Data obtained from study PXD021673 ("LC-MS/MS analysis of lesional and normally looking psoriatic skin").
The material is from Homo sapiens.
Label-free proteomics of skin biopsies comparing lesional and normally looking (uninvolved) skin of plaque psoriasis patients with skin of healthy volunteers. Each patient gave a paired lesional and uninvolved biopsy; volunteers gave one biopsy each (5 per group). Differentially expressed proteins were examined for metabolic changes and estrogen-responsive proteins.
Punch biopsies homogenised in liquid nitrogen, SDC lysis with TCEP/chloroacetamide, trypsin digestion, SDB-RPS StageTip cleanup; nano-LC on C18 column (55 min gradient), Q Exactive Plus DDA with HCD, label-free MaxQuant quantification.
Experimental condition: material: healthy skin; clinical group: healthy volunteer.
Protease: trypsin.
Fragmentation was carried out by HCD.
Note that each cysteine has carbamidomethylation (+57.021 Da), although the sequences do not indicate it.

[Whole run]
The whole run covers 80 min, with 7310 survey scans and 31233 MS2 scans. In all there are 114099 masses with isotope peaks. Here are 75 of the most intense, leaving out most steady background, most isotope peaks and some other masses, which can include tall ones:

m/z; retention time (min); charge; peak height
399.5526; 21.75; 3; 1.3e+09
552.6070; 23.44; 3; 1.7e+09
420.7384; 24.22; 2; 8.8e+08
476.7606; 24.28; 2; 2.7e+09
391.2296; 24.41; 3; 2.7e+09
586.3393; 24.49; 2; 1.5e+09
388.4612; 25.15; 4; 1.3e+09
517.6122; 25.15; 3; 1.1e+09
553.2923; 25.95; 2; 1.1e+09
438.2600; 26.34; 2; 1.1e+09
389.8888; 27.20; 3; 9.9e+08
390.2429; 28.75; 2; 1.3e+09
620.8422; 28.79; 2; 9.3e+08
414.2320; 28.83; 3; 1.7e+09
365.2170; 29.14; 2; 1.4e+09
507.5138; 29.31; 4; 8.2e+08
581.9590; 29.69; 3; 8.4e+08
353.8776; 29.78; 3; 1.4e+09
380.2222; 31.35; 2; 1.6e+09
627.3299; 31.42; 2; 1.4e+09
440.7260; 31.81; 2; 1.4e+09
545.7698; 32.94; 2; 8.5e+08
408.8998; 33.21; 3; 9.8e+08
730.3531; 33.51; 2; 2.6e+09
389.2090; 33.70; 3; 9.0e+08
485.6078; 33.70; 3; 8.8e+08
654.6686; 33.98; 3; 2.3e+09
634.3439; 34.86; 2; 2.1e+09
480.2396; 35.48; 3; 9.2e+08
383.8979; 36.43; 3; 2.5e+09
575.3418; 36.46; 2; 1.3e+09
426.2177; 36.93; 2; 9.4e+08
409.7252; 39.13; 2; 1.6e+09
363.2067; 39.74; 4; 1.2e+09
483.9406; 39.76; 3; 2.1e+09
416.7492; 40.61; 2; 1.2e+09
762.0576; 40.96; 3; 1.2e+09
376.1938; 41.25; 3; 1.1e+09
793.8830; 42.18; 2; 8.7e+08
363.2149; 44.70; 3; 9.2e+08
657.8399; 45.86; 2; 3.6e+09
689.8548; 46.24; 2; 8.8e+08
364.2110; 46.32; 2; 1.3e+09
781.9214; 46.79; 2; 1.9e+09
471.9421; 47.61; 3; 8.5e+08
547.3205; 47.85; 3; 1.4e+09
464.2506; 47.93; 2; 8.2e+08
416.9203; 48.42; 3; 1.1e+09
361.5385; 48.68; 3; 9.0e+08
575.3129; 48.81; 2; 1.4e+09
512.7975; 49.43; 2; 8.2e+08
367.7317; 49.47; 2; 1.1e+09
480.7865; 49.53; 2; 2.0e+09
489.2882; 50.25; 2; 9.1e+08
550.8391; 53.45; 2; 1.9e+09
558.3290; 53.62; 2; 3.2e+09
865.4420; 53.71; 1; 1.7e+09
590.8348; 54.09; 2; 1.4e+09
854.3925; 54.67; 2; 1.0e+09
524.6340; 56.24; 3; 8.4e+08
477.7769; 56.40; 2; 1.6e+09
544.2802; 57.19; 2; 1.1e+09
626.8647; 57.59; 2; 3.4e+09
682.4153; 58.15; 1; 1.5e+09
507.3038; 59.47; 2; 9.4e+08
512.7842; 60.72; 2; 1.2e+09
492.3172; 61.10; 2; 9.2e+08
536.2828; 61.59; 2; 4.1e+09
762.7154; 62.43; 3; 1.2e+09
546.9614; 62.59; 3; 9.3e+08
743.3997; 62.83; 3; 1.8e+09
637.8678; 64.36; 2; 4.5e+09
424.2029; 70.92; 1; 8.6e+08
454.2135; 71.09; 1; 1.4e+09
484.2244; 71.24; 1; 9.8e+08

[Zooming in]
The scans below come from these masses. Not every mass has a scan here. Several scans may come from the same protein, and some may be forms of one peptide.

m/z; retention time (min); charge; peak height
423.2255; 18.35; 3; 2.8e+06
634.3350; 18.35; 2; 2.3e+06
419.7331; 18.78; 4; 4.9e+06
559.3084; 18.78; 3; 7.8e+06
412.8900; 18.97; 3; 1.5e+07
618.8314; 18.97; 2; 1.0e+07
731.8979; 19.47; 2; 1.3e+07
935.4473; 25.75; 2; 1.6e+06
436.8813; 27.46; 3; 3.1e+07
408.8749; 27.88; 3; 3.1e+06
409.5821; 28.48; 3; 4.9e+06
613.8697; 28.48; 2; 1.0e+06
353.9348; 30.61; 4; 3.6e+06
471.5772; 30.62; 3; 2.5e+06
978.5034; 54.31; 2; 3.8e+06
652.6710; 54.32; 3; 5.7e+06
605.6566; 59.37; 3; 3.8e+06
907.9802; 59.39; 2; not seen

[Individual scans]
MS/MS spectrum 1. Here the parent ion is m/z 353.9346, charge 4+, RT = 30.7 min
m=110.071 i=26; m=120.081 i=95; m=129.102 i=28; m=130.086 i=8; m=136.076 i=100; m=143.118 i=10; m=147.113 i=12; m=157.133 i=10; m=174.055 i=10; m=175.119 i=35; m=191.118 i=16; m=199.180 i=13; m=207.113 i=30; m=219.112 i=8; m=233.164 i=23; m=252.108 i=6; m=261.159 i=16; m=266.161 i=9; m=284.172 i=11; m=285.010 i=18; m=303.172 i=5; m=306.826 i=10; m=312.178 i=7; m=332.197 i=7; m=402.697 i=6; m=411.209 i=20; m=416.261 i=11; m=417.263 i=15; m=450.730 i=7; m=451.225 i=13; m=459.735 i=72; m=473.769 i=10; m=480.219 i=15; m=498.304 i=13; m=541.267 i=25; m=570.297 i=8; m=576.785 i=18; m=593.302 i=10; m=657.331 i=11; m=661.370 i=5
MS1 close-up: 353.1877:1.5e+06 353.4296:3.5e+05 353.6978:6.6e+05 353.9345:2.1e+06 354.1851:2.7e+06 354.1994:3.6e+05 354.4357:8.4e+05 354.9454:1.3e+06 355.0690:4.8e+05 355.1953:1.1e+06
Call: LFAYPDTHRHR [almost certain, 99%]
Source protein: Catalase (CAT, P04040)
Interpreted peaks:
mz,ion
136.076,imm(Y)
120.081,imm(F)
459.735,y7^2
175.119,y1
110.071,imm(H)
541.267,y8^2
233.164,a2
411.209,y6^2
576.785,y9^2
261.159,b2
191.118,int(FA-CO)
451.225,y7-NH3^2
306.826,y7^3
219.112,int(FA)
312.178,y2
332.197,b3
450.730,y7-H2O^2
402.697,y6-NH3^2
303.172,y4^2

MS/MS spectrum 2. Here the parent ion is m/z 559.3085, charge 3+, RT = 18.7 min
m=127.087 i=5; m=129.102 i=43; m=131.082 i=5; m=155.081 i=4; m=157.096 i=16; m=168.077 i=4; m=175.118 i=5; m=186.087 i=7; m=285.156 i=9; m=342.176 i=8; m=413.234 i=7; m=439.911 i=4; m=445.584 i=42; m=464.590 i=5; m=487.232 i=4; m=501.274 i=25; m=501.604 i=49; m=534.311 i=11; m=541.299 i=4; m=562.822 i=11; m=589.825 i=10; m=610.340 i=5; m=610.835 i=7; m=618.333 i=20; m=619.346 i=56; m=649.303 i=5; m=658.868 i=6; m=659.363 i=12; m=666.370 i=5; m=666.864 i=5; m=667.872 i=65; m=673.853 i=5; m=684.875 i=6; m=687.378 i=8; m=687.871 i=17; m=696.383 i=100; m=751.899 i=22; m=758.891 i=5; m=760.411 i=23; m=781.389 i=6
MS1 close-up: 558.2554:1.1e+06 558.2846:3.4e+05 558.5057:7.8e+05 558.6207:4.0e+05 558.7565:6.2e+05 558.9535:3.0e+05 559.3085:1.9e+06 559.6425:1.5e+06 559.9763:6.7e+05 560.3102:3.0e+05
Call: GVQGPP[+15.9949]GPAGKP[+15.9949]GRRGR [less likely, 35%]
Source protein: Collagen alpha-1(V) chain (COL5A1, P20908), if the peptide is right
Interpreted peaks:
mz,ion
696.383,y14^2
667.872,y13^2
619.346,y12^2
129.102,a2
760.411,y15^2
751.899,y15-NH3^2
687.871,y14-NH3^2
157.096,b2
659.363,y13-NH3^2
562.822,y11^2
534.311,y10^2
285.156,b3
342.176,b4
186.087,int(QG)
610.835,y12-NH3^2
464.590,y14^3
175.118,y1
127.087,int(GP-CO)
155.081,int(GP)

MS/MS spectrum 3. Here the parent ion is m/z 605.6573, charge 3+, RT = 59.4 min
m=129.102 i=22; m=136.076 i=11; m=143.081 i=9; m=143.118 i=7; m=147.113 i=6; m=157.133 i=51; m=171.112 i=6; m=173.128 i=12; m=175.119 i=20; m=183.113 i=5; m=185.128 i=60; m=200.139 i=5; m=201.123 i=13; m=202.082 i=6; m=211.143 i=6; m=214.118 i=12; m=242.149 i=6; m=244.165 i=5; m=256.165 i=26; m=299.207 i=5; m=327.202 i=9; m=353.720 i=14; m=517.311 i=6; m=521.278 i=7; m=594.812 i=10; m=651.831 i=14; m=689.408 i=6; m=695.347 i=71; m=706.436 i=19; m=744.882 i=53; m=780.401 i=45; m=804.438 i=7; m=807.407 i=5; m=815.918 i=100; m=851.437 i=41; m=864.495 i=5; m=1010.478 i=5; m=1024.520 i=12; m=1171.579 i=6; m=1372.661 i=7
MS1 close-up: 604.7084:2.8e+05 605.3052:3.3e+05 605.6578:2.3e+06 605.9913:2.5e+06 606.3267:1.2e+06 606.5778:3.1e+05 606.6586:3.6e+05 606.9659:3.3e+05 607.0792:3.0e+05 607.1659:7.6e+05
Call: LAAAVSNFGYDLYRVR [almost certain, 99%]
Source protein: Pigment epithelium-derived factor (SERPINF1, P36955)
Interpreted peaks:
mz,ion
815.918,y14^2
695.347,y11^2
185.128,b2
744.882,y12^2
157.133,a2
780.401,y13^2
851.437,y15^2
256.165,b3
175.119,y1
706.436,y5
353.720,y5^2
651.831,y10^2
1024.520,y8-NH3
214.118,int(AAA)
136.076,imm(Y)
594.812,y9^2
143.081,int(AA)
327.202,b4
521.278,y8^2
1372.661,y11-NH3
143.118,int(AV-CO)
804.438,y6-NH3
242.149,int(AAV)
171.112,int(AV)
1171.579,y9-NH3
689.408,y5-NH3
202.082,int(SN)
299.207,a4
807.407,y14-NH3^2

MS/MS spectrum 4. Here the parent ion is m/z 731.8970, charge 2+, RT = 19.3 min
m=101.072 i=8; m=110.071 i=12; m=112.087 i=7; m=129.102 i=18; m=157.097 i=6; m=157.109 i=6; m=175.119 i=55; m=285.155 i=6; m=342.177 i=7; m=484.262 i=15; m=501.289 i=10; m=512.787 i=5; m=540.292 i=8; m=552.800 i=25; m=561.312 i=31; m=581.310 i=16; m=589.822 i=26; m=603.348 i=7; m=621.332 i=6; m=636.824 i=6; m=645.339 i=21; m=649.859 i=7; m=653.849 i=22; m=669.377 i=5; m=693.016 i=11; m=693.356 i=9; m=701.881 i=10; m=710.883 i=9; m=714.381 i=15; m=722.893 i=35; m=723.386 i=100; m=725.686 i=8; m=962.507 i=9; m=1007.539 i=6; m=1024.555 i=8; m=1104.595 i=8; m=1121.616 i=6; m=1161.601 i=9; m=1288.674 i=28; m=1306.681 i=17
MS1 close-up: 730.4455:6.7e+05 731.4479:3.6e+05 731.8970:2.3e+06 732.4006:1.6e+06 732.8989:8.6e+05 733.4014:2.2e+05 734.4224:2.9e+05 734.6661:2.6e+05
Call: GVQGPP[+15.9949]GPAGKP[+15.9949]GRR [less likely, 35%]
Source protein: Collagen alpha-1(V) chain (COL5A1, P20908), if the peptide is right
Interpreted peaks:
mz,ion
723.386,precursor-NH3^2
175.119,y1
722.893,precursor-H2O^2
561.312,y11^2
1288.674,b14
589.822,y12^2
552.800,y11-NH3^2
653.849,y13^2
645.339,y13-NH3^2
129.102,a2
581.310,y12-NH3^2
484.262,y4-NH3
501.289,y4
962.507,b11
1161.601,y12-NH3
1024.555,y10
101.072,imm(Q)
1104.595,y11-NH3
112.087,imm(R-NH3)
342.177,b4
157.097,b2
157.109,y1-H2O
1121.616,y11
285.155,b3
1007.539,y10-NH3
669.377,y6-NH3
512.787,y10^2

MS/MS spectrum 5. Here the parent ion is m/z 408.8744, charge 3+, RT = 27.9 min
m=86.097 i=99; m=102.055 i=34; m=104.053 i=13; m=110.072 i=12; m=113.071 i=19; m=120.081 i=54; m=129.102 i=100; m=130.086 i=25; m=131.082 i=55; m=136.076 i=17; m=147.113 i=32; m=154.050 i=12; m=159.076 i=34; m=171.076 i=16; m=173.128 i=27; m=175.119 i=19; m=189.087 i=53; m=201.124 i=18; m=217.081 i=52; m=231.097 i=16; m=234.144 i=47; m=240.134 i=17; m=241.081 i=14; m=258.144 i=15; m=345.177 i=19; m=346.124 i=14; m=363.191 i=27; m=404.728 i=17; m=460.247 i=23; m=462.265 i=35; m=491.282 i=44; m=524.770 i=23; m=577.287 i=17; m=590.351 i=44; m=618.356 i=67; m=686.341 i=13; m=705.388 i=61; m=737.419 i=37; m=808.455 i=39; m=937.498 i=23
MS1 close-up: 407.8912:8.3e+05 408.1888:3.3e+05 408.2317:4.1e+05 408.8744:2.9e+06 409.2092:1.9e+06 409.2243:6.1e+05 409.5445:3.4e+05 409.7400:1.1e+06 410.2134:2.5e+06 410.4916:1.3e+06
Call: ASEEAFVKESK [almost certain, 99%]
Source protein: Clathrin light chain B (CLTB, P09497)
Interpreted peaks:
mz,ion
129.102,y1-H2O
131.082,a2
120.081,imm(F)
189.087,int(SE-CO)
217.081,int(SE)
234.144,y2
491.282,y4
590.351,y5
808.455,y7
737.419,y6
159.076,b2
102.055,imm(E)
147.113,y1
363.191,y3
130.086,y1-NH3
937.498,y8
524.770,y9-H2O^2
460.247,y8-H2O^2
345.177,y3-H2O
240.134,int(KE-H2O)
404.728,y7^2
577.287,y10^2
258.144,int(KE)
346.124,int(SEE)

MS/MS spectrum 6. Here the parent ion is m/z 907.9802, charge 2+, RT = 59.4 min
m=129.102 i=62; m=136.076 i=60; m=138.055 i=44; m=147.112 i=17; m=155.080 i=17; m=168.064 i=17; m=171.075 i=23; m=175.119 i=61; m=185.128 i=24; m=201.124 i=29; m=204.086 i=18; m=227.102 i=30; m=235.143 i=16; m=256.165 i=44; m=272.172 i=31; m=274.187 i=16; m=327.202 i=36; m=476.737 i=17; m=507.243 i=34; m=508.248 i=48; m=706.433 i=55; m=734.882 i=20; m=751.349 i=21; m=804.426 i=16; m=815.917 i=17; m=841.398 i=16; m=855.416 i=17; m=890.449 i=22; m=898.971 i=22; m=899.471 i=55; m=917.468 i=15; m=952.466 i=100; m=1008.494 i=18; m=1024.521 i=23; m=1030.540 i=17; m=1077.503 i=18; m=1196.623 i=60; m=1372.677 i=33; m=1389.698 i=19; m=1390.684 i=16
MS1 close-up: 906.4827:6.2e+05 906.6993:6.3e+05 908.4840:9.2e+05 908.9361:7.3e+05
The same neutral mass as scan 3, in a different charge state and at about the same time. The peaks in common include scan 3's b2, b3, b4, y1, y5 and y14^2.
Call: LAAAVSNFGYDLYRVR [highly likely, 90%]
Source protein: Pigment epithelium-derived factor (SERPINF1, P36955)
Interpreted peaks:
mz,ion
175.119,y1
136.076,imm(Y)
706.433,y5
899.471,precursor-NH3^2
256.165,b3
327.202,b4
1372.677,y11-NH3
185.128,b2
1024.521,y8-NH3
898.971,precursor-H2O^2
1389.698,y11
815.917,y14^2
274.187,y2
804.426,y6-NH3

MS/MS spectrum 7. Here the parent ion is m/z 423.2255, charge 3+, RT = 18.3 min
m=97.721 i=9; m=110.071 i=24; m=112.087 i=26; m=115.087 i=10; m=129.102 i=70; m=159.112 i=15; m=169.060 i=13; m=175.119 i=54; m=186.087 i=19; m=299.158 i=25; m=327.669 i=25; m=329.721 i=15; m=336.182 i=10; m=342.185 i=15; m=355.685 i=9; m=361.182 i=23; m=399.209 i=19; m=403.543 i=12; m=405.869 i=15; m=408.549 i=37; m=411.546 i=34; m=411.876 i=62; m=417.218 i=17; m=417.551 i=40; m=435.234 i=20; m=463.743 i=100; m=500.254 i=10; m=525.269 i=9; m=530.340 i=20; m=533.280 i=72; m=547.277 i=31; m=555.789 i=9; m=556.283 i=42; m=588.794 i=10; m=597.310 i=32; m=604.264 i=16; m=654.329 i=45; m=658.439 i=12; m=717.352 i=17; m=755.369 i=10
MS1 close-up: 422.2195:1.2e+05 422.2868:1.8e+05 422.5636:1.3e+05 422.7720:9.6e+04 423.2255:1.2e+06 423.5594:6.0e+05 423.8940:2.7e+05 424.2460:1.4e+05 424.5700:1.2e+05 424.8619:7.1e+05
Call: GQRGPTGPRGER [almost certain, 99%]
Source protein: Collagen alpha-1(V) chain (COL5A1, P20908)
Interpreted peaks:
mz,ion
463.743,y9^2
533.280,y10-NH3^2
175.119,y1
654.329,b7
417.551,precursor-NH3^3
597.310,b6
547.277,b11^2
112.087,imm(R-NH3)
299.158,b6^2
327.669,b7^2
361.182,y3
435.234,y8^2
186.087,b2
399.209,b4
417.218,precursor-H2O^3
342.185,b3
169.060,b2-NH3
336.182,y6^2
500.254,y4-NH3

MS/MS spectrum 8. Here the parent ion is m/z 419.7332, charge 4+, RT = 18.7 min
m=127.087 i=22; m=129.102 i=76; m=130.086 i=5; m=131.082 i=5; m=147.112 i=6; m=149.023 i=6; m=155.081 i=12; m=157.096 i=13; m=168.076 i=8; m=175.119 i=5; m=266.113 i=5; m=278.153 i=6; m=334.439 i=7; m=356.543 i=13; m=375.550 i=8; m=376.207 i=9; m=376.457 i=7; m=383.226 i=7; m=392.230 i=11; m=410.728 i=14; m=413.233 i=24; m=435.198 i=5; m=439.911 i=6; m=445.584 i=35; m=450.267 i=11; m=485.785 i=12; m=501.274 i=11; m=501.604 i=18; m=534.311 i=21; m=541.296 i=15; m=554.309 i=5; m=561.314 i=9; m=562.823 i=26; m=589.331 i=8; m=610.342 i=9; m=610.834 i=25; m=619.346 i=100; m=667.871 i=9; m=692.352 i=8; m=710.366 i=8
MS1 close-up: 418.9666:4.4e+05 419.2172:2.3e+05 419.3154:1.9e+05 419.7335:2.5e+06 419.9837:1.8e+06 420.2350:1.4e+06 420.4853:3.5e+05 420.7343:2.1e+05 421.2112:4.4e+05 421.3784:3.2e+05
Call: GVQGPP[+15.9949]GPAGKP[+15.9949]GRRGR [more likely than not, 75%]
Source protein: Collagen alpha-1(V) chain (COL5A1, P20908), if the peptide is right
Interpreted peaks:
mz,ion
619.346,y12^2
129.102,a2
445.584,y13^3
562.823,y11^2
610.834,y12-NH3^2
413.233,y12^3
127.087,int(GP-CO)
534.311,y10^2
501.604,b16^3 13C
157.096,b2
356.543,y10^3
485.785,y9^2
155.081,int(GP)
450.267,y8^2
501.274,b16^3
667.871,y13^2
375.550,y11^3
175.119,y1
130.086,y3^3
554.309,y11-NH3^2

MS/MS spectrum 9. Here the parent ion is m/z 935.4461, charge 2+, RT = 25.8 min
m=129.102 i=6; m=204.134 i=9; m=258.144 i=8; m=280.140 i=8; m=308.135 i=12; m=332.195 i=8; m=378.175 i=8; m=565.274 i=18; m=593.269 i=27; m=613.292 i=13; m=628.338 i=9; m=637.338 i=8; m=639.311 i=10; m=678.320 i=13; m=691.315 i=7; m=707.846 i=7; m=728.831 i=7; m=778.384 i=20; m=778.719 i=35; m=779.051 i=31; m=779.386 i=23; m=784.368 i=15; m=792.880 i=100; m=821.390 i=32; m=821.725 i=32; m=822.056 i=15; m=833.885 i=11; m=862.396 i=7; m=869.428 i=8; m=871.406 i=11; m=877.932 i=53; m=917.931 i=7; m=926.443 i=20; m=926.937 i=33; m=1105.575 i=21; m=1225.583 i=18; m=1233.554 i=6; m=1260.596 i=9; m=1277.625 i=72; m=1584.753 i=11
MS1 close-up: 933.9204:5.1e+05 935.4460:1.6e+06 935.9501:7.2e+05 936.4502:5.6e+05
Call: DGLP[+15.9949]GHP[+15.9949]GQRGETGFQGK [about even, 40%]
Source protein: Collagen alpha-1(V) chain (COL5A1, P20908) (or a close relative), if the peptide is right
Interpreted peaks:
mz,ion
792.880,y15^2
1277.625,y12
877.932,y17^2
926.937,precursor-NH3^2
593.269,b6
926.443,precursor-H2O^2
565.274,a6
784.368,y15-NH3^2
308.135,int(P[+15.9949]GH)
833.885,b16^2
1584.753,y15
639.311,y12^2
204.134,y2
1260.596,y12-NH3
332.195,y3
637.338,y6
869.428,y17-NH3^2
258.144,a3
707.846,y13^2
862.396,b17^2
1233.554,b12
129.102,y1-H2O

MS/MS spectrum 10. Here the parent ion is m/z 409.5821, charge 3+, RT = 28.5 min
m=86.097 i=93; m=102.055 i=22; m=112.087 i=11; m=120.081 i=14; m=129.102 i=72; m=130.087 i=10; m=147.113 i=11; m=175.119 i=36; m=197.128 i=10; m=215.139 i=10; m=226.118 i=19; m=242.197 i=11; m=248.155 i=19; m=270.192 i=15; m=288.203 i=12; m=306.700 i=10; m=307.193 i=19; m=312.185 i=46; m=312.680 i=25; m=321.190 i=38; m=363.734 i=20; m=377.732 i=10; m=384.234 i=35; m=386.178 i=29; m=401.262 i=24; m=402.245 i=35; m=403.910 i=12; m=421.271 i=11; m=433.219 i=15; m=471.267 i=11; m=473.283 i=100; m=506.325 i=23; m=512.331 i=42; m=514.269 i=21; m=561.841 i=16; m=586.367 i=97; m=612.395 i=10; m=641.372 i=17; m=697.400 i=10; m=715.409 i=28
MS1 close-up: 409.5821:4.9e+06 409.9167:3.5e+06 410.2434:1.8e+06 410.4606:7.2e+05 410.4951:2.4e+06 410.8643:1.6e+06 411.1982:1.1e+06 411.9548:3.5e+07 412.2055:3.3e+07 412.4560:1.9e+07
Call: RINKELANIR [almost certain, 99%]
Source protein: AP-2 complex subunit alpha-2 (AP2A2, O94973) (or a close relative)
Interpreted peaks:
mz,ion
473.283,y4
586.367,y5
86.097,imm(L/I)
312.185,b5-H2O^2
512.331,b4
321.190,b5^2
175.119,y1
384.234,b3
402.245,y3
715.409,y6
312.680,b5-NH3^2
102.055,imm(E)
248.155,b4-NH3^2
641.372,b5
270.192,b2
403.910,precursor-NH3^3
288.203,y2
112.087,imm(R-NH3)
242.197,a2
697.400,y6-H2O
377.732,b6^2

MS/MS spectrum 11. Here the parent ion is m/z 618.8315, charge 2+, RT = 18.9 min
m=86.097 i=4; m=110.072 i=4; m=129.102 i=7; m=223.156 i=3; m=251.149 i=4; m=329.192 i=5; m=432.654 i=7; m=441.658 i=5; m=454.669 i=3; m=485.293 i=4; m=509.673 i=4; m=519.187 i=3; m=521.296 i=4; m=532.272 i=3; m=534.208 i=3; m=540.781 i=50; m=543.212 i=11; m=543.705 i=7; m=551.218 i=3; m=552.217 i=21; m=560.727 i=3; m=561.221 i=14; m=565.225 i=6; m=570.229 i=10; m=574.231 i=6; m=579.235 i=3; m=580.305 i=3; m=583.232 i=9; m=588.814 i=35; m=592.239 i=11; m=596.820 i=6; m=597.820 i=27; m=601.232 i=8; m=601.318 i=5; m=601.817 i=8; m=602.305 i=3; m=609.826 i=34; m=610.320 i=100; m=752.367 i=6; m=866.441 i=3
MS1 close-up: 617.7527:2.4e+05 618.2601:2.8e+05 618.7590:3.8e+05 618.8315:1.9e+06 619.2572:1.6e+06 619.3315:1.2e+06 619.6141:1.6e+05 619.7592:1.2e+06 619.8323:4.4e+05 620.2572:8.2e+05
Call: GPTGPRGERGPR [about even, 60%]
Source protein: Collagen alpha-1(V) chain (COL5A1, P20908), if the peptide is right
Interpreted peaks:
mz,ion
610.320,precursor-NH3^2
609.826,precursor-H2O^2
752.367,b8
329.192,y3
485.293,y4

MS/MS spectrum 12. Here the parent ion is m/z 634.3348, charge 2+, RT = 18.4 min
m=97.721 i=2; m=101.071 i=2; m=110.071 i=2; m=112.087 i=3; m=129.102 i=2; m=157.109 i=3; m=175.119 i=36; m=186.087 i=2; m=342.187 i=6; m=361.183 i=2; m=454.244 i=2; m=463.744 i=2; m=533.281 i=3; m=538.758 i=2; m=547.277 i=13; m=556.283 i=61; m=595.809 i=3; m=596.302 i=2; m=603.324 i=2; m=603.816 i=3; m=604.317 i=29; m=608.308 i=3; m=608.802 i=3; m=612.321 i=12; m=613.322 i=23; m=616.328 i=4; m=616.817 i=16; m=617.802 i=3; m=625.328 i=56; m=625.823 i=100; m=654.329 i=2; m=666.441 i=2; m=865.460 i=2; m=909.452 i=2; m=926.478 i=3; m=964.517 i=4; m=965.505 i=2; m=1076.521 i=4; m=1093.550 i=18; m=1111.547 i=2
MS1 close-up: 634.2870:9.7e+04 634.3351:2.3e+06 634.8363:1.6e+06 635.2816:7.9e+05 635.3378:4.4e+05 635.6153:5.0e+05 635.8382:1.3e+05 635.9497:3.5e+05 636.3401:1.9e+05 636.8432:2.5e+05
The same neutral mass as scan 7, at another charge and at about the same time. The peaks in common include scan 7's b2, b3, b7, b11^2, y1, y3 and y9^2.
Call: GQRGPTGPRGER [almost certain, 99%]
Source protein: Collagen alpha-1(V) chain (COL5A1, P20908)
Interpreted peaks:
mz,ion
625.823,precursor-NH3^2
625.328,precursor-H2O^2
175.119,y1
1093.550,b11
547.277,b11^2
342.187,b3
1076.521,b11-NH3
157.109,y1-H2O
926.478,y9
533.281,y10-NH3^2
112.087,imm(R-NH3)
538.758,b11-NH3^2
361.183,y3
101.071,imm(Q)
654.329,b7
909.452,y9-NH3
186.087,b2
454.244,b9^2
463.744,y9^2

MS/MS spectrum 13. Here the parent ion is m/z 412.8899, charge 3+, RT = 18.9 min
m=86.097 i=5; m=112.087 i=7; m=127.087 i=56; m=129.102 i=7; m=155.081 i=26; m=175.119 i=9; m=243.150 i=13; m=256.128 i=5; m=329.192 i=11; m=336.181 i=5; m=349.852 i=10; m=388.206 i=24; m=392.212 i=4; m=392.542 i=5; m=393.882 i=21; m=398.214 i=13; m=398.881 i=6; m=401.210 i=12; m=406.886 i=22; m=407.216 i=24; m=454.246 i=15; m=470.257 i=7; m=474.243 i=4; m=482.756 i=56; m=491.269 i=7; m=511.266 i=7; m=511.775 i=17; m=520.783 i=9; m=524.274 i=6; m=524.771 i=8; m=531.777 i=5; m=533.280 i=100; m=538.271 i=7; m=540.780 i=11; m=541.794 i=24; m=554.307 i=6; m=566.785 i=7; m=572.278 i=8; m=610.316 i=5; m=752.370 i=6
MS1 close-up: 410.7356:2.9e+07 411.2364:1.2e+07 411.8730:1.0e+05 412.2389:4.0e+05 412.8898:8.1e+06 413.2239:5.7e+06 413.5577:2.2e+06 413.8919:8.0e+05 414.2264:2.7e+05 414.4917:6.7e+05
Call: GPTGPRGERGPR [almost certain, 99%]
Source protein: Collagen alpha-1(V) chain (COL5A1, P20908)
Interpreted peaks:
mz,ion
533.280,y10-NH3^2
482.756,y9-NH3^2
127.087,a2
155.081,b2
407.216,precursor-NH3^3
541.794,y10^2
406.886,precursor-H2O^3
393.882,y11^3
454.246,y8-NH3^2
243.150,y4^2
329.192,y3
175.119,y1
491.269,y9^2
112.087,imm(R-NH3)
752.370,b8
336.181,y6^2
531.777,b11^2
256.128,b3
474.243,b10-H2O^2

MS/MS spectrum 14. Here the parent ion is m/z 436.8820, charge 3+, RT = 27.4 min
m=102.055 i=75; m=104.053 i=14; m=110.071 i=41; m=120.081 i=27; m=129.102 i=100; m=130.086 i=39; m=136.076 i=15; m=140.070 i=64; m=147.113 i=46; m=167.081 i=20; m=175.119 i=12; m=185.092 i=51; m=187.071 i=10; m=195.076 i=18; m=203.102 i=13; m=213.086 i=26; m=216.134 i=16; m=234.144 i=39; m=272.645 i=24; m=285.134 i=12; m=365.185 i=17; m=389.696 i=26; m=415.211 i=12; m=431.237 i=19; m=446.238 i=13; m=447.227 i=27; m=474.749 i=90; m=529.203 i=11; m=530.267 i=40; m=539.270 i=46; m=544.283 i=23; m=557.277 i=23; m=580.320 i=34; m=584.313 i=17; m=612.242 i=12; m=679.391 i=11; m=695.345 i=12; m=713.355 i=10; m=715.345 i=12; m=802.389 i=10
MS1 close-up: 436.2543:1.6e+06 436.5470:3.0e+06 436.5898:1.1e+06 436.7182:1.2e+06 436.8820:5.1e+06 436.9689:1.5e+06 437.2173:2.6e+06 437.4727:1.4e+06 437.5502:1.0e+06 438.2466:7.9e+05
Call: HFDETVNRYK [highly likely, 95%]
Source protein: Dolichyl-diphosphooligosaccharide--protein glycosyltransferase subunit 1 (RPN1, P04843)
Interpreted peaks:
mz,ion
129.102,y1-H2O
102.055,imm(E)
147.113,y1
110.071,imm(H)
130.086,y1-NH3
580.320,y4
120.081,imm(F)
136.076,imm(Y)
446.238,y7-H2O^2
285.134,b2
612.242,b5-H2O
679.391,y5
529.203,b4

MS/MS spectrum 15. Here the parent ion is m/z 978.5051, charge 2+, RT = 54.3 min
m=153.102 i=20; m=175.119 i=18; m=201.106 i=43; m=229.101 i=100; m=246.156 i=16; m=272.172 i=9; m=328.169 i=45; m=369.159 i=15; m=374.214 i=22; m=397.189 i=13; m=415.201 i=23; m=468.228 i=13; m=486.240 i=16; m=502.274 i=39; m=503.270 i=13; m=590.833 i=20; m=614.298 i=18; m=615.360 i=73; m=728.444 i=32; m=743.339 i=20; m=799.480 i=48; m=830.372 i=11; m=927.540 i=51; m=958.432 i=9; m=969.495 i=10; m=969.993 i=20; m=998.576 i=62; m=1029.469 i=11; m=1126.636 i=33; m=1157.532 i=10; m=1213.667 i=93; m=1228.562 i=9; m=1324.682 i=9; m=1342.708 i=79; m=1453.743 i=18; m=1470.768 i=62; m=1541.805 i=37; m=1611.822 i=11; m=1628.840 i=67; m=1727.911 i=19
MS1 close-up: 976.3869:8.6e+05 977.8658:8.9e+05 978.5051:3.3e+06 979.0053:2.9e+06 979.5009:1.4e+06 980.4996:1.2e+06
Call: PMVSAQESQAQAILQQAR [almost certain, 99%]
Source protein: Collagen alpha-1(V) chain (COL5A1, P20908)
Interpreted peaks:
mz,ion
229.101,b2
1213.667,y11
1342.708,y12
615.360,y5
1628.840,y15
1470.768,y13
998.576,y9
927.540,y8
799.480,y7
328.169,b3
201.106,a2
502.274,y4
1541.805,y14
1126.636,y10
728.444,y6
415.201,b4
374.214,y3
743.339,b7
969.993,precursor-NH3^2
1727.911,y16
175.119,y1
614.298,b6
1453.743,y13-NH3
486.240,b5
246.156,y2
468.228,b5-H2O
397.189,b4-H2O
1029.469,b10
1611.822,y15-NH3
830.372,b8
1157.532,b11
969.495,precursor-H2O^2
958.432,b9
1228.562,b12

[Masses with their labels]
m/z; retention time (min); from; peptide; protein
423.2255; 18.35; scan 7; GQRGPTGPRGER; COL5A1
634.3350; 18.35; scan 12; GQRGPTGPRGER; COL5A1
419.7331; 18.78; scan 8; GVQGPP[+15.9949]GPAGKP[+15.9949]GRRGR (uncertain); COL5A1, if the peptide is right
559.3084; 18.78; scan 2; GVQGPP[+15.9949]GPAGKP[+15.9949]GRRGR (only a guess); COL5A1, if the peptide is right
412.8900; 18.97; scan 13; GPTGPRGERGPR; COL5A1
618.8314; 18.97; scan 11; GPTGPRGERGPR (uncertain); COL5A1, if the peptide is right
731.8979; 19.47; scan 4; GVQGPP[+15.9949]GPAGKP[+15.9949]GRR (only a guess); COL5A1, if the peptide is right
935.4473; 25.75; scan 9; DGLP[+15.9949]GHP[+15.9949]GQRGETGFQGK (only a guess); COL5A1 (or a close relative), if the peptide is right
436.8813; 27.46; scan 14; HFDETVNRYK; RPN1
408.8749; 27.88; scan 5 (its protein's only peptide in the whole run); ASEEAFVKESK; CLTB (rests on one peptide)
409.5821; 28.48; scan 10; RINKELANIR; AP2A2 (or a close relative)
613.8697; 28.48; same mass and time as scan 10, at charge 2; RINKELANIR; AP2A2 (or a close relative)
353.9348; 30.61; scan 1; LFAYPDTHRHR; CAT
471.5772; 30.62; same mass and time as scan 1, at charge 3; LFAYPDTHRHR; CAT
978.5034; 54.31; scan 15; PMVSAQESQAQAILQQAR; COL5A1
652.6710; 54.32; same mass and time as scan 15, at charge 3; PMVSAQESQAQAILQQAR; COL5A1
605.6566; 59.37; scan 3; LAAAVSNFGYDLYRVR; SERPINF1
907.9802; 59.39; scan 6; LAAAVSNFGYDLYRVR; SERPINF1

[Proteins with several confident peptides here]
- Scans 7, 12, 13 and 15: 3 peptides of Collagen alpha-1(V) chain (COL5A1, P20908). These scans cover residues 537-554 and 910-924 of its 1838 residues. Scans 2, 4, 8, 9 and 11 may belong here too.